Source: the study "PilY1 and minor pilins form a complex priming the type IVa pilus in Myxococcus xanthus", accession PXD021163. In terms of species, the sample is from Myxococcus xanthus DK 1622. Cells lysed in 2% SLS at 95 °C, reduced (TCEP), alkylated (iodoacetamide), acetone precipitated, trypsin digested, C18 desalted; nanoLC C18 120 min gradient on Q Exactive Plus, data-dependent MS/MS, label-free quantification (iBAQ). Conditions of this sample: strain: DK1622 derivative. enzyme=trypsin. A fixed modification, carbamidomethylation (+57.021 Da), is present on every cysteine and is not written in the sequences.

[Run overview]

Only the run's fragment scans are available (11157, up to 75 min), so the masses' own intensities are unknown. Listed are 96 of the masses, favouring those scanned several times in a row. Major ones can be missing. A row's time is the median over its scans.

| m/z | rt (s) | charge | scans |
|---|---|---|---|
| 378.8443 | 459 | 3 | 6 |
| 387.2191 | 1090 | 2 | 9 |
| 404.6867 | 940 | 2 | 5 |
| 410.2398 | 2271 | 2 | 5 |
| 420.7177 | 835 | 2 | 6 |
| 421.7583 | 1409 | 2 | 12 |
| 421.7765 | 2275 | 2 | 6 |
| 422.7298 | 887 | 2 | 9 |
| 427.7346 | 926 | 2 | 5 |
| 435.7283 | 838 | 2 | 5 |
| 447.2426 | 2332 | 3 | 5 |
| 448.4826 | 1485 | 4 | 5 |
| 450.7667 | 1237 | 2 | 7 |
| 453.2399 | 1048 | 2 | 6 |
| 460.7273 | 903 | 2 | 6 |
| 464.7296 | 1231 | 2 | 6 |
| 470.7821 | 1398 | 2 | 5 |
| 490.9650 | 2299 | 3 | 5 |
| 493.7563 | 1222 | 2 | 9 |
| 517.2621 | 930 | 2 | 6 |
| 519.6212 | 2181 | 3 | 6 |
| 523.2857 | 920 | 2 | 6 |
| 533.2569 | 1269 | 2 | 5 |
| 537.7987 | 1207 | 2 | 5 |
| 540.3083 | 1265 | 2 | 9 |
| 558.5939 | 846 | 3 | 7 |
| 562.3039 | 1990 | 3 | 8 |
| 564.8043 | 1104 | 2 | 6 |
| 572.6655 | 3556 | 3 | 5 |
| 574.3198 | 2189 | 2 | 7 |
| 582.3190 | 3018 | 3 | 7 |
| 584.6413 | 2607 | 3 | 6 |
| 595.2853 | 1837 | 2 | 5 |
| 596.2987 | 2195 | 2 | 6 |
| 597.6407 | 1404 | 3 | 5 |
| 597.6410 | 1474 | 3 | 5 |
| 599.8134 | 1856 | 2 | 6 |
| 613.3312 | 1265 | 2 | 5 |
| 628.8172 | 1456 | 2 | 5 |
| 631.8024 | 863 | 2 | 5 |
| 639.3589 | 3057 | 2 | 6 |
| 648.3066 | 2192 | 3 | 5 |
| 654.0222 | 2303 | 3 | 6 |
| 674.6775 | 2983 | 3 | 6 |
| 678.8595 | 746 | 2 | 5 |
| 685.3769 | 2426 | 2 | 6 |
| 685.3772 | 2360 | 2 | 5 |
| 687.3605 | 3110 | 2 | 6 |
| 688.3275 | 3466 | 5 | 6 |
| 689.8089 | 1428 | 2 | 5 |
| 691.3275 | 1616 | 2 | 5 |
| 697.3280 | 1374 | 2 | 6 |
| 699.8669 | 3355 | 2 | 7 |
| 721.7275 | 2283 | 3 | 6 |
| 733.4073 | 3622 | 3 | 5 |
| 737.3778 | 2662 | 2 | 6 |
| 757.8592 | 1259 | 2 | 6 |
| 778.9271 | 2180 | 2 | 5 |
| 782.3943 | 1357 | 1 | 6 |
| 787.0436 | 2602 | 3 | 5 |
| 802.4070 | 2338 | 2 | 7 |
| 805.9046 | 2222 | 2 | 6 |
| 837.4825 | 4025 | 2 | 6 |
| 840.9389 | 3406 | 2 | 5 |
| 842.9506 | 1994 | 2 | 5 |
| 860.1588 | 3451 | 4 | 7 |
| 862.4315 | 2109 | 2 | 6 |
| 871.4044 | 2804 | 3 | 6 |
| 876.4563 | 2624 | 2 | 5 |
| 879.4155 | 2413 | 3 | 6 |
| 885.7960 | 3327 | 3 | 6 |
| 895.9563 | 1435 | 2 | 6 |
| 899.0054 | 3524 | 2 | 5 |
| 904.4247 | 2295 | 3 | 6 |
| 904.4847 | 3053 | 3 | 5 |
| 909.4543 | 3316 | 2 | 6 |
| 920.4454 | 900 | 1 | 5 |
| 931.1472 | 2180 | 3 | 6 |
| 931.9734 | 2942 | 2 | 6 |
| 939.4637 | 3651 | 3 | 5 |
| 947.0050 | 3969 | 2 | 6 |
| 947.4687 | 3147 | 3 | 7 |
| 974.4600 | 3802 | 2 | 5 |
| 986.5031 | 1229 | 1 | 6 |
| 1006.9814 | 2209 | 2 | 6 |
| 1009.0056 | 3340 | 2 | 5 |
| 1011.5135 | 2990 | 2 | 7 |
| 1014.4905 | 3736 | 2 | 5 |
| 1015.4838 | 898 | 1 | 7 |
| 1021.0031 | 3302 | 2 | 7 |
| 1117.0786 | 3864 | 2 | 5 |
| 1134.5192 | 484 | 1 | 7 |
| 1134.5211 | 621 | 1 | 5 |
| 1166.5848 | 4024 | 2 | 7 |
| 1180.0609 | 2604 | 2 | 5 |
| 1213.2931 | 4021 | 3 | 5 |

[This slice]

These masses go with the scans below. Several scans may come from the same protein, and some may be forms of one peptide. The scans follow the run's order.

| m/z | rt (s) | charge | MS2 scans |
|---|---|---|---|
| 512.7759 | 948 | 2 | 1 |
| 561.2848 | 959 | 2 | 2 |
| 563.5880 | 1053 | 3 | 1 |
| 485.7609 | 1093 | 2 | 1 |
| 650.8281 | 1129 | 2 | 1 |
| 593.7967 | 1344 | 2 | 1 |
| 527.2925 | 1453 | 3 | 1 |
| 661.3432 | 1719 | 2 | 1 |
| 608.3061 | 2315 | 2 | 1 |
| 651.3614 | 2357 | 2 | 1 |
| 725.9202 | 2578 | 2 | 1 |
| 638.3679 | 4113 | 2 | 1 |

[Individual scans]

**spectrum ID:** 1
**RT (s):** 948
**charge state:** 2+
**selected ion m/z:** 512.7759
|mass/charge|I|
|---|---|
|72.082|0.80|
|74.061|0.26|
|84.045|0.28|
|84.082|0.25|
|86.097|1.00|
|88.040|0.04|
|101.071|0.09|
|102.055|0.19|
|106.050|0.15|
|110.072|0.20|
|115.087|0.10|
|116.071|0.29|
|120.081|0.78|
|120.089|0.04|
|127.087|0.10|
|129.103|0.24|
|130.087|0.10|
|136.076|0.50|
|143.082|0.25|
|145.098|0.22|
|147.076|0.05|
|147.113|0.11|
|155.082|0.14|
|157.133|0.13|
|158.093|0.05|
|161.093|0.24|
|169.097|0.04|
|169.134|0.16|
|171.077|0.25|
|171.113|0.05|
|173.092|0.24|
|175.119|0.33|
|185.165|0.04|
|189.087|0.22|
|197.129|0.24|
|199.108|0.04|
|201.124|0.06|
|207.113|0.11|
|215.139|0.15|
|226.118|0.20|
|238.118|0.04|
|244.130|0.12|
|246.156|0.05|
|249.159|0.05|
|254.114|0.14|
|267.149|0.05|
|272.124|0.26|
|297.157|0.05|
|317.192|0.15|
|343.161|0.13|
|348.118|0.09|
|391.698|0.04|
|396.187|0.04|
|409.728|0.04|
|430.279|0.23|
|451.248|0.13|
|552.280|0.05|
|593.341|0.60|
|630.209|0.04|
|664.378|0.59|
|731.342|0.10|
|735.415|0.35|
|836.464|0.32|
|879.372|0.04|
Best candidate: STTAAYIAAR (almost certain)
Protein: Adenylyl-sulfate kinase (MXAN_4064, Q1D531)
Peak labels:
175.119,y1
246.156,y2
317.192,y3
430.279,y4
593.341,y5
664.378,y6
735.415,y7
836.464,y8
189.087,b2
158.093,y1-NH3
409.728,y8-H2O++
171.077,b2-H2O
272.124,b3-H2O
343.161,b4-H2O
161.093,a2
115.087,internal AA-CO
143.082,internal AA
145.098,internal TA-CO
155.082,internal TA-H2O
173.092,internal TA
226.118,internal TAA-H2O
244.130,internal TAA
74.061,imm(T)
86.097,imm(L/I)
136.076,imm(Y)

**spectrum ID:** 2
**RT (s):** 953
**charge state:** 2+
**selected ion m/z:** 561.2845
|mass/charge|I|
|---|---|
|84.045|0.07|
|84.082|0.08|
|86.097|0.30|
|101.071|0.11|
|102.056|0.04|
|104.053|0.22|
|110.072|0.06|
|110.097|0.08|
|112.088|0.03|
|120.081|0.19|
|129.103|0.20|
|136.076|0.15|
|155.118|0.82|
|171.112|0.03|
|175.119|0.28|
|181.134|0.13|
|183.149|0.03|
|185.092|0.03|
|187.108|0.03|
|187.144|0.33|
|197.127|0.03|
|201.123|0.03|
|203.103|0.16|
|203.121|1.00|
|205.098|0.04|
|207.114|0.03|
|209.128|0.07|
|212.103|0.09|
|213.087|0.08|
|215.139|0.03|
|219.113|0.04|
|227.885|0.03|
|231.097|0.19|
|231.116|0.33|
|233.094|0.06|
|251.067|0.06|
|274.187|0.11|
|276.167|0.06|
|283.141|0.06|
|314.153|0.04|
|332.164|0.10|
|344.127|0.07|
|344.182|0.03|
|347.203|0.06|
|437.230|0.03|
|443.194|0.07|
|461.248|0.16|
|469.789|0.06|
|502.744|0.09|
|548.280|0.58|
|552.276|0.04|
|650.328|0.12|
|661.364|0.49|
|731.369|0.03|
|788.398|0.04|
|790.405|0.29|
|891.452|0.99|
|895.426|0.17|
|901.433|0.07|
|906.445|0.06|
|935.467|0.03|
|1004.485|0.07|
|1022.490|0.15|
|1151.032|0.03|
Best candidate: VMTEISNATR (almost certain)
Protein: Uncharacterized protein (MXAN_1147, Q1DD66)
Peak labels:
175.119,y1
276.167,y2
347.203,y3
461.248,y4
548.280,y5
661.364,y6
790.405,y7
891.452,y8
1022.490,y9
231.116,b2
332.164,b3
437.230,y8-H2O++
1004.485,y9-H2O
502.744,y9-H2O++
314.153,b3-H2O
443.194,b4-H2O
203.121,a2
552.276,p-H2O++
201.123,internal IS
203.103,internal TE-CO
213.087,internal TE-H2O
231.097,internal TE
233.094,internal MT
344.182,internal TEI
84.045,imm(E-H2O)
86.097,imm(L/I)
102.056,imm(E)
104.053,imm(M)
112.088,imm(R-NH3)

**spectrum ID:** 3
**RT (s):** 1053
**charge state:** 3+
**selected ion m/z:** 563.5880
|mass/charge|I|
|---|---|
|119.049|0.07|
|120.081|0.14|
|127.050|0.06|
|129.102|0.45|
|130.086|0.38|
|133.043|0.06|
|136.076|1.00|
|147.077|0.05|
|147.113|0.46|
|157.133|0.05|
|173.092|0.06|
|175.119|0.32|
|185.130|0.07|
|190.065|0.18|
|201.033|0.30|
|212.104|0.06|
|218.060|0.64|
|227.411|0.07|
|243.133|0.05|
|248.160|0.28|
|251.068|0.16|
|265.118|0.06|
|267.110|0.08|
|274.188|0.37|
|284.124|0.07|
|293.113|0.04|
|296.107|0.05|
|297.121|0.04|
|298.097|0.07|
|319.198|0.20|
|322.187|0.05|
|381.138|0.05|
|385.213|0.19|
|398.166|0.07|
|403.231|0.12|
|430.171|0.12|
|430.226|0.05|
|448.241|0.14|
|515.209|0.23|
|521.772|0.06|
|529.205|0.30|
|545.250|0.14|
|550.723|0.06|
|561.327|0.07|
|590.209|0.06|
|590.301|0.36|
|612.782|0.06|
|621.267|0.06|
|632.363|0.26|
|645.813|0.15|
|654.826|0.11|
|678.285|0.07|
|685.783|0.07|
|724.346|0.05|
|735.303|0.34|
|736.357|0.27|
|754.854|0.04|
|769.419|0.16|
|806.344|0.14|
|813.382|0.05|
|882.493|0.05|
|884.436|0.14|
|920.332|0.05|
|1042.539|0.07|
Best candidate: GCYEHCLHAIEATK (almost certain)
Protein: Uncharacterized protein (MXAN_1147, Q1DD66)
Peak labels:
147.113,y1
248.160,y2
319.198,y3
448.241,y4
561.327,y5
632.363,y6
769.419,y7
385.213,y7++
882.493,y8
1042.539,y9
521.772,y9++
590.301,y10++
654.826,y11++
736.357,y12++
218.060,b2
920.332,b7
529.205,b8++
621.267,b10++
685.783,b11++
129.102,y1-H2O
130.086,y1-NH3
430.226,y4-H2O
645.813,y11-H2O++
190.065,a2
157.133,internal AI-CO
173.092,internal AT
185.130,internal AI
243.133,internal IE
265.118,internal YE-CO
267.110,internal EH
293.113,internal YE
298.097,internal HC
322.187,internal LHA
430.171,internal YEH
133.043,imm(C(cam))
136.076,imm(Y)

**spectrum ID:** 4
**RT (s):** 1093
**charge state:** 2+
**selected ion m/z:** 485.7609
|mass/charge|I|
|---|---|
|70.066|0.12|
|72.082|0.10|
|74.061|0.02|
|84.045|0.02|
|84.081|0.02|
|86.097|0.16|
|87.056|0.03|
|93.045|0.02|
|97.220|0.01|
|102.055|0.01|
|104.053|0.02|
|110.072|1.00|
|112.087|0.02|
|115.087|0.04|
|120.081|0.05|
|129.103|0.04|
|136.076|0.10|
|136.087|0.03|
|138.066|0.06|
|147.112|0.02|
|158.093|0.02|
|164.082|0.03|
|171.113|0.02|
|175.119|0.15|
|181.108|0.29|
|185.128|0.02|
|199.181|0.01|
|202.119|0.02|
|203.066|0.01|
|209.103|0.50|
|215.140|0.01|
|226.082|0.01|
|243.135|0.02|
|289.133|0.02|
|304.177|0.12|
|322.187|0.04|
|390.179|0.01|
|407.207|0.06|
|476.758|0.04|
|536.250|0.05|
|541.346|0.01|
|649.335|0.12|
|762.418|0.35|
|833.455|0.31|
Best candidate: HALLETMR (almost certain)
Protein: Mechanosensitive ion channel/cyclic nucleotide-binding domain protein (MXAN_2799, Q1D8K7)
Peak labels:
175.119,y1
407.207,y3
536.250,y4
649.335,y5
762.418,y6
833.455,y7
209.103,b2
322.187,b3
158.093,y1-NH3
289.133,y2-NH3
390.179,y3-NH3
304.177,b3-H2O
181.108,a2
476.758,p-H2O++
185.128,internal AL
215.140,internal LE-CO
243.135,internal LE
74.061,imm(T)
84.045,imm(E-H2O)
86.097,imm(L/I)
102.055,imm(E)
104.053,imm(M)
110.072,imm(H)
112.087,imm(R-NH3)

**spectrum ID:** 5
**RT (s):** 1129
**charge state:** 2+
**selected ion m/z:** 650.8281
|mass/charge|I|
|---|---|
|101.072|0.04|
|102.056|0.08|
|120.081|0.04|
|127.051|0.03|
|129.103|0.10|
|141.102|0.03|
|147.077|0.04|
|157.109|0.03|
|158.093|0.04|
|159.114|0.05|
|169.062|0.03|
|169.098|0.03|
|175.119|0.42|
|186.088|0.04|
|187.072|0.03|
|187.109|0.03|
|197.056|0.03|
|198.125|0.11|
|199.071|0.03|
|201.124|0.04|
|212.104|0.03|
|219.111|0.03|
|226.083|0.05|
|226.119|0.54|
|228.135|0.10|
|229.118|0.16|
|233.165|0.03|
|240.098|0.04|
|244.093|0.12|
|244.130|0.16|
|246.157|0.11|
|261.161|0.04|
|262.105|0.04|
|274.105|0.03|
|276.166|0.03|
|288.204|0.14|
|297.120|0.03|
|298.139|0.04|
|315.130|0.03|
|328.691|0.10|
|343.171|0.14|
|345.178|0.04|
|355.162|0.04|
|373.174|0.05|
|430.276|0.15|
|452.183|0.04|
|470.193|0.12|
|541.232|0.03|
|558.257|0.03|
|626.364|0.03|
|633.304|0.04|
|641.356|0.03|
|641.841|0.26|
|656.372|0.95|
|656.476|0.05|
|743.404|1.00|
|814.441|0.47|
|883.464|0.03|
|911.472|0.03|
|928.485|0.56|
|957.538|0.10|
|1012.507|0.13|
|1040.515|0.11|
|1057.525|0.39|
Best candidate: GSVENASPEALAR (almost certain)
Protein: Uncharacterized protein (MXAN_1147, Q1DD66)
Peak labels:
175.119,y1
246.157,y2
430.276,y4
656.372,y6
328.691,y6++
743.404,y7
814.441,y8
928.485,y9
1057.525,y10
244.130,b3
373.174,b4
558.257,b6
157.109,y1-H2O
158.093,y1-NH3
911.472,y9-NH3
1040.515,y10-NH3
127.051,b2-H2O
226.119,b3-H2O
355.162,b4-H2O
470.193,b5-NH3
541.232,b6-NH3
345.178,a4
159.114,internal SV-CO
169.098,internal SV-H2O
186.088,internal NA
187.109,internal SV
201.124,internal VE-CO
226.083,internal EN-H2O
229.118,internal VE
244.093,internal EN
297.120,internal ENA-H2O
298.139,internal PEA
315.130,internal ENA
102.056,imm(E)

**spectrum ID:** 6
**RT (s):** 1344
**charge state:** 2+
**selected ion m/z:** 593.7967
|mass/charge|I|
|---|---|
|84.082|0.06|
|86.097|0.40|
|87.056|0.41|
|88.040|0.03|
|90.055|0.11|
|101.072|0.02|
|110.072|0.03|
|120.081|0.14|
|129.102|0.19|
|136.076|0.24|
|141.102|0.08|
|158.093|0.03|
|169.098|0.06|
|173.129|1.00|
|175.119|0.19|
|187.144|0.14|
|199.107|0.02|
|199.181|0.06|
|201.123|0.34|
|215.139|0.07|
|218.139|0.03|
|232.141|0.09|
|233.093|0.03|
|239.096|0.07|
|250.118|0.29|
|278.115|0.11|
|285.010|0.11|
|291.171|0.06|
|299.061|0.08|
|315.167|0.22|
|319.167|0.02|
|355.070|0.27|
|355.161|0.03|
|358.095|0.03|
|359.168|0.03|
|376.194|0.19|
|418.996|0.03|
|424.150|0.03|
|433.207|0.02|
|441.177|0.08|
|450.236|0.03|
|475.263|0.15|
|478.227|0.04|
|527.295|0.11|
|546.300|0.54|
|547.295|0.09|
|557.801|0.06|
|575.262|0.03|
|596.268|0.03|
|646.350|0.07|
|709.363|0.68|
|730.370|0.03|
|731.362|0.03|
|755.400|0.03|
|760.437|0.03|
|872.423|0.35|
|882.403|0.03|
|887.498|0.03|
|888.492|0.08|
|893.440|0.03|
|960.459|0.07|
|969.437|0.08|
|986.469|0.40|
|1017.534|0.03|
Best candidate: SLNYYAVSNR (almost certain)
Protein: Uncharacterized protein (MXAN_1147, Q1DD66)
Peak labels:
175.119,y1
376.194,y3
475.263,y4
546.300,y5
709.363,y6
872.423,y7
986.469,y8
201.123,b2
315.167,b3
478.227,b4
158.093,y1-NH3
359.168,y3-NH3
969.437,y8-NH3
173.129,a2
450.236,a4
250.118,internal NY-CO
278.115,internal NY
441.177,internal NYY
86.097,imm(L/I)
87.056,imm(N)
136.076,imm(Y)

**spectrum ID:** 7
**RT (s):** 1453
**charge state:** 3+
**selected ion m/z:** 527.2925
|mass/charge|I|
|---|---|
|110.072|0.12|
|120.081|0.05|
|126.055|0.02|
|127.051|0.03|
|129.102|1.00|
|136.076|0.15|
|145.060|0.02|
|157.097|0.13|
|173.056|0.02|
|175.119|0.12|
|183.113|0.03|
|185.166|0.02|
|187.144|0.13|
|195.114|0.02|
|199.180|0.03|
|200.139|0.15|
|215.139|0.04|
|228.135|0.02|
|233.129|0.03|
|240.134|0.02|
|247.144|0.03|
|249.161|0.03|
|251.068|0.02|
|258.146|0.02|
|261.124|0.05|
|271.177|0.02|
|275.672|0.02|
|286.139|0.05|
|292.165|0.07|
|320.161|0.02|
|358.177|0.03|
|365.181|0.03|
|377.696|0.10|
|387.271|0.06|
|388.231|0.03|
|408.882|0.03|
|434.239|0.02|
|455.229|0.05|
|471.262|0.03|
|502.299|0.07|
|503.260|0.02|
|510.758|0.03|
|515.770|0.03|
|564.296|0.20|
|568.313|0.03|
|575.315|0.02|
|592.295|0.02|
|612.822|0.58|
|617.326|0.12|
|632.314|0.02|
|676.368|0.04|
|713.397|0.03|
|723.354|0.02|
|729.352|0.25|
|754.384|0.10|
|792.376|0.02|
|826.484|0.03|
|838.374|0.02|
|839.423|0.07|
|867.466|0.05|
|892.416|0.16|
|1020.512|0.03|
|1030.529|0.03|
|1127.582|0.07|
Best candidate: GVAKPPYLHDDVIR (almost certain)
Protein: Uncharacterized protein (MXAN_1147, Q1DD66)
Peak labels:
175.119,y1
387.271,y3
502.299,y4
617.326,y5
754.384,y6
377.696,y6++
867.466,y7
434.239,y7++
1030.529,y8
515.770,y8++
1127.582,y9
564.296,y9++
612.822,y10++
157.097,b2
228.135,b3
275.672,b6++
713.397,b7
826.484,b8
271.177,y2-NH3
129.102,a2
200.139,a3
195.114,internal PP
233.129,internal PY-CO
261.124,internal PY
358.177,internal PPY
471.262,internal PPYL
110.072,imm(H)
136.076,imm(Y)

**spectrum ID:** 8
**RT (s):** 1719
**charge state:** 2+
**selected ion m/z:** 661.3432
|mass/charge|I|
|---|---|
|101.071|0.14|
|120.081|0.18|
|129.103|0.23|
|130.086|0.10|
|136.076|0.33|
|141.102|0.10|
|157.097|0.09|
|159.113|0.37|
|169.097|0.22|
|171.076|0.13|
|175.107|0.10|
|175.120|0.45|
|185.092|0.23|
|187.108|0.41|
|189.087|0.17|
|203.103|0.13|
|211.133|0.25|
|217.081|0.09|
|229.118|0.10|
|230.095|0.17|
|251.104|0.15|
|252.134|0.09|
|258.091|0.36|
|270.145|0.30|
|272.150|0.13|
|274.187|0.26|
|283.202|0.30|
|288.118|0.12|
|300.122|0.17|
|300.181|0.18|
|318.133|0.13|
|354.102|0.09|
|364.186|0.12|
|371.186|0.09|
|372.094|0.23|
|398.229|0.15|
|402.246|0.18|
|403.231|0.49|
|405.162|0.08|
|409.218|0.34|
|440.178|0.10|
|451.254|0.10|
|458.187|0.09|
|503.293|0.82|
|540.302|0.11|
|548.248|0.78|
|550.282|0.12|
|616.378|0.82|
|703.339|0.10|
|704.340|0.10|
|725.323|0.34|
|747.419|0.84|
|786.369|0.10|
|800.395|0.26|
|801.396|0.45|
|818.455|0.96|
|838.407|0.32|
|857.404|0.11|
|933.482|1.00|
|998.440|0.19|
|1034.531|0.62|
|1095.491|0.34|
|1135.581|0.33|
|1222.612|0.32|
Best candidate: VSTTDAMLTQVR (almost certain)
Protein: Pyruvate kinase (pyk, Q1D6L5)
Peak labels:
175.120,y1
274.187,y2
402.246,y3
503.293,y4
616.378,y5
747.419,y6
818.455,y7
933.482,y8
1034.531,y9
1135.581,y10
1222.612,y11
187.108,b2
169.097,b2-H2O
270.145,b3-H2O
159.113,a2
171.076,internal ST-H2O
175.107,internal TT-CO
185.092,internal TT-H2O
189.087,internal ST
203.103,internal TT
217.081,internal TD
288.118,internal TDA
405.162,internal STTD
101.071,imm(Q)

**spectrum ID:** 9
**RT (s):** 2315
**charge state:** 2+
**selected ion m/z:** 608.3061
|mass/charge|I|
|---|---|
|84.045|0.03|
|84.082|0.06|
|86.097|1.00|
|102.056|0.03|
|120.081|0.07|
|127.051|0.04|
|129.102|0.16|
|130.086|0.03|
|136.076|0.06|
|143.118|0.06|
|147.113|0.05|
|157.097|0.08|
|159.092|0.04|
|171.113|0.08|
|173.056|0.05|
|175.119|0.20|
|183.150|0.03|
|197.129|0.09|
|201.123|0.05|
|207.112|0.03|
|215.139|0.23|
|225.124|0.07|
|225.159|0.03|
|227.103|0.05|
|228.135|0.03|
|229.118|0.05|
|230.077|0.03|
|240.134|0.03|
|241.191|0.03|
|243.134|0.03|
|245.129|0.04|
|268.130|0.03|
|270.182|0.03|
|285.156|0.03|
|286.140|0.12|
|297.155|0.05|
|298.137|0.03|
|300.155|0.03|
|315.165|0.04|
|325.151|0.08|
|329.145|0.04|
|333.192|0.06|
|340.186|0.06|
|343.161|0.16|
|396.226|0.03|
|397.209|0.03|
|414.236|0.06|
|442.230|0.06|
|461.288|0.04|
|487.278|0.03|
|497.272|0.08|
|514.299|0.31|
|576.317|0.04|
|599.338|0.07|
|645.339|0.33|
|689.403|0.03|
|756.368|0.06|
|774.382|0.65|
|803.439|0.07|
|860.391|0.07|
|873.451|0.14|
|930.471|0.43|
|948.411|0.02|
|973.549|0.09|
Best candidate: GDLGVEMPLER (almost certain)
Protein: Pyruvate kinase (pyk, Q1D6L5)
Peak labels:
175.119,y1
514.299,y4
645.339,y5
774.382,y6
873.451,y7
930.471,y8
173.056,b2
286.140,b3
343.161,b4
442.230,b5
497.272,y4-NH3
756.368,y6-H2O
268.130,b3-H2O
325.151,b4-H2O
315.165,a4
414.236,a5
129.102,internal GV-CO
143.118,internal LG-CO
157.097,internal GV
171.113,internal LG
201.123,internal DL-CO
229.118,internal DL
270.182,internal LGV
340.186,internal PLE
84.045,imm(E-H2O)
86.097,imm(L/I)
102.056,imm(E)
Probably co-isolated: ELGLNLDKWK [z=2] - y1 147.113, b2 243.134, b3 300.155, y2 333.192, y3 461.288, y4 576.317, y5 689.403, y6 803.439, y8 973.549

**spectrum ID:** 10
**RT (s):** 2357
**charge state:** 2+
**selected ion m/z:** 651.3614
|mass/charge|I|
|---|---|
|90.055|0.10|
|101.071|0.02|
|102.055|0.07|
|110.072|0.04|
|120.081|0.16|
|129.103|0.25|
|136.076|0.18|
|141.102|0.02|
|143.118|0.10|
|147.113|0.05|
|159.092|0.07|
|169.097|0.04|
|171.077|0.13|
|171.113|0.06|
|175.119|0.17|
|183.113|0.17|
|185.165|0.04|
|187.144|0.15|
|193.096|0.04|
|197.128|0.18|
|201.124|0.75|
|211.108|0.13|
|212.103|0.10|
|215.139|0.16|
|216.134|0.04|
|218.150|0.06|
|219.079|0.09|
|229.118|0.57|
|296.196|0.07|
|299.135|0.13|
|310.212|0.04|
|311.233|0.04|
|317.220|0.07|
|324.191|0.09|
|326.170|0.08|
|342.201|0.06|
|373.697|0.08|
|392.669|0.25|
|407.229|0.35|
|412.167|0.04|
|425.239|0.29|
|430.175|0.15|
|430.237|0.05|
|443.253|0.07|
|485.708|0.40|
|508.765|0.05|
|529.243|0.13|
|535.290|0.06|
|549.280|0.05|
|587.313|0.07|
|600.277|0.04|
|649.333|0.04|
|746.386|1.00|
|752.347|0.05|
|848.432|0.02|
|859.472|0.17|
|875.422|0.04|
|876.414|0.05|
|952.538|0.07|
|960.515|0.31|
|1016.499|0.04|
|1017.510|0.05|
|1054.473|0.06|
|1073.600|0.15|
Best candidate: EVITLPNSMVAK (almost certain)
Protein: Mechanosensitive ion channel/cyclic nucleotide-binding domain protein (MXAN_2799, Q1D8K7)
Peak labels:
147.113,y1
218.150,y2
317.220,y3
535.290,y5
649.333,y6
746.386,y7
373.697,y7++
859.472,y8
430.237,y8++
960.515,y9
1073.600,y10
229.118,b2
342.201,b3
443.253,b4
129.103,y1-H2O
211.108,b2-H2O
324.191,b3-H2O
425.239,b4-H2O
102.055,a1
201.124,a2
143.118,internal VA-CO
171.113,internal VA
187.144,internal IT-CO
197.128,internal IT-H2O
212.103,internal PN
215.139,internal IT
219.079,internal SM
299.135,internal PNS
430.175,internal PNSM
529.243,internal PNSMV
600.277,internal PNSMVA

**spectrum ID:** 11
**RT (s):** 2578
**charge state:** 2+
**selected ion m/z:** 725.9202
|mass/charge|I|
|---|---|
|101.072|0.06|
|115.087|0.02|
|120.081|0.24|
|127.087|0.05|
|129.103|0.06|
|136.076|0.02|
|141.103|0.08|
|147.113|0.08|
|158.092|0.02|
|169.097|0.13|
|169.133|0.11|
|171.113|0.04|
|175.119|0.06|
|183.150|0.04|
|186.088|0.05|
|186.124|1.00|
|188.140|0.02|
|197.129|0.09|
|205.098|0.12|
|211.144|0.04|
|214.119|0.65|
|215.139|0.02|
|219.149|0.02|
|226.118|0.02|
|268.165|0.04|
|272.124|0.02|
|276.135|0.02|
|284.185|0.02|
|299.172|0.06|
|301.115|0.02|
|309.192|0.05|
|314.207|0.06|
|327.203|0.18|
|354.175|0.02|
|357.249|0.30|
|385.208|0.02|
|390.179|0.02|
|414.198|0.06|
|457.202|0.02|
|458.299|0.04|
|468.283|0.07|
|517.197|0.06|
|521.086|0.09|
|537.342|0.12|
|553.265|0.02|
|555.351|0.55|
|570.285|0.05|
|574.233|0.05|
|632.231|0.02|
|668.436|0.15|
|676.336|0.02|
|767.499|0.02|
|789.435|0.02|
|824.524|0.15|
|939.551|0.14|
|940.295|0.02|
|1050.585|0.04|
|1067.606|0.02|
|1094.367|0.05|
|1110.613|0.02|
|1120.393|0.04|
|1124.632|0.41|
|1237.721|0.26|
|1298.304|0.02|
Best candidate: NVLGQDGVIPTPIK (almost certain)
Protein: Pyruvate kinase (pyk, Q1D6L5)
Peak labels:
147.113,y1
357.249,y3
458.299,y4
555.351,y5
668.436,y6
767.499,y7
824.524,y8
939.551,y9
1067.606,y10
1124.632,y11
1237.721,y12
214.119,b2
327.203,b3
129.103,y1-H2O
537.342,y5-H2O
1050.585,y10-NH3
309.192,b3-H2O
186.124,a2
158.092,internal GQ-CO
171.113,internal LG
183.150,internal IP-CO
186.088,internal GQ
211.144,internal IP
272.124,internal DGV
299.172,internal LGQ
301.115,internal GQD
385.208,internal DGVI
414.198,internal LGQD
101.072,imm(Q)

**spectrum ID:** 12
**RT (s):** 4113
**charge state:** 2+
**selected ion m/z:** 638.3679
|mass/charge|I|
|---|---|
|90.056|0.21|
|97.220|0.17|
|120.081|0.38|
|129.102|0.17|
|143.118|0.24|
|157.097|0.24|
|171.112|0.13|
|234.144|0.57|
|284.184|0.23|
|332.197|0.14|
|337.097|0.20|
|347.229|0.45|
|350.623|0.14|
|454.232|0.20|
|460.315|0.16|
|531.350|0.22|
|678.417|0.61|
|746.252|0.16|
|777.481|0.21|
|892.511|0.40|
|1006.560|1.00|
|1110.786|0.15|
Best candidate: VGINDVFALLSK (almost certain)
Protein: Spermine/spermidine synthase family protein (MXAN_5122, Q1D247)
Peak labels:
234.144,y2
347.229,y3
460.315,y4
531.350,y5
678.417,y6
777.481,y7
892.511,y8
1006.560,y9
157.097,b2
129.102,a2
143.118,internal GI-CO
171.112,internal GI
332.197,internal FAL
120.081,imm(F)

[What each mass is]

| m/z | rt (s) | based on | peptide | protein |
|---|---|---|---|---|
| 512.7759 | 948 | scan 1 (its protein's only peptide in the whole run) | STTAAYIAAR | Adenylyl-sulfate kinase (Q1D531) (rests on one peptide) |
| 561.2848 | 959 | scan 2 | VMTEISNATR | Uncharacterized protein (Q1DD66) |
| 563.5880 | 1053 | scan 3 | GCYEHCLHAIEATK | Uncharacterized protein (Q1DD66) |
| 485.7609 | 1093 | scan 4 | HALLETMR | Mechanosensitive ion channel/cyclic nucleotide-binding domain protein (Q1D8K7) |
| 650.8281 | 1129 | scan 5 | GSVENASPEALAR | Uncharacterized protein (Q1DD66) |
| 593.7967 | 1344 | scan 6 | SLNYYAVSNR | Uncharacterized protein (Q1DD66) |
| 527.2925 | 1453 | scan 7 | GVAKPPYLHDDVIR | Uncharacterized protein (Q1DD66) |
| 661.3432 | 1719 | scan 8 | VSTTDAMLTQVR | pyk |
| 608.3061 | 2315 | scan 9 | GDLGVEMPLER | pyk |
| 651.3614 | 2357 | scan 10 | EVITLPNSMVAK | Mechanosensitive ion channel/cyclic nucleotide-binding domain protein (Q1D8K7) |
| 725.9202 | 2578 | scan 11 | NVLGQDGVIPTPIK | pyk |
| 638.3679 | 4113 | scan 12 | VGINDVFALLSK | Spermine/spermidine synthase family protein (Q1D247) |

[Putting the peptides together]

- Scans 2, 3, 5, 6 and 7: 5 peptides of Uncharacterized protein (MXAN_1147, Q1DD66). These scans cover residues 75-84, 132-145, 242-264 and 277-290 of its 525 residues.
- Scans 4 and 10: 2 peptides of Mechanosensitive ion channel/cyclic nucleotide-binding domain protein (MXAN_2799, Q1D8K7). These scans cover residues 227-238 and 270-277 of its 525 residues.
- Scans 8, 9 and 11: 3 peptides of Pyruvate kinase (pyk, Q1D6L5). These scans cover residues 96-109, 240-250 and 418-429 of its 466 residues.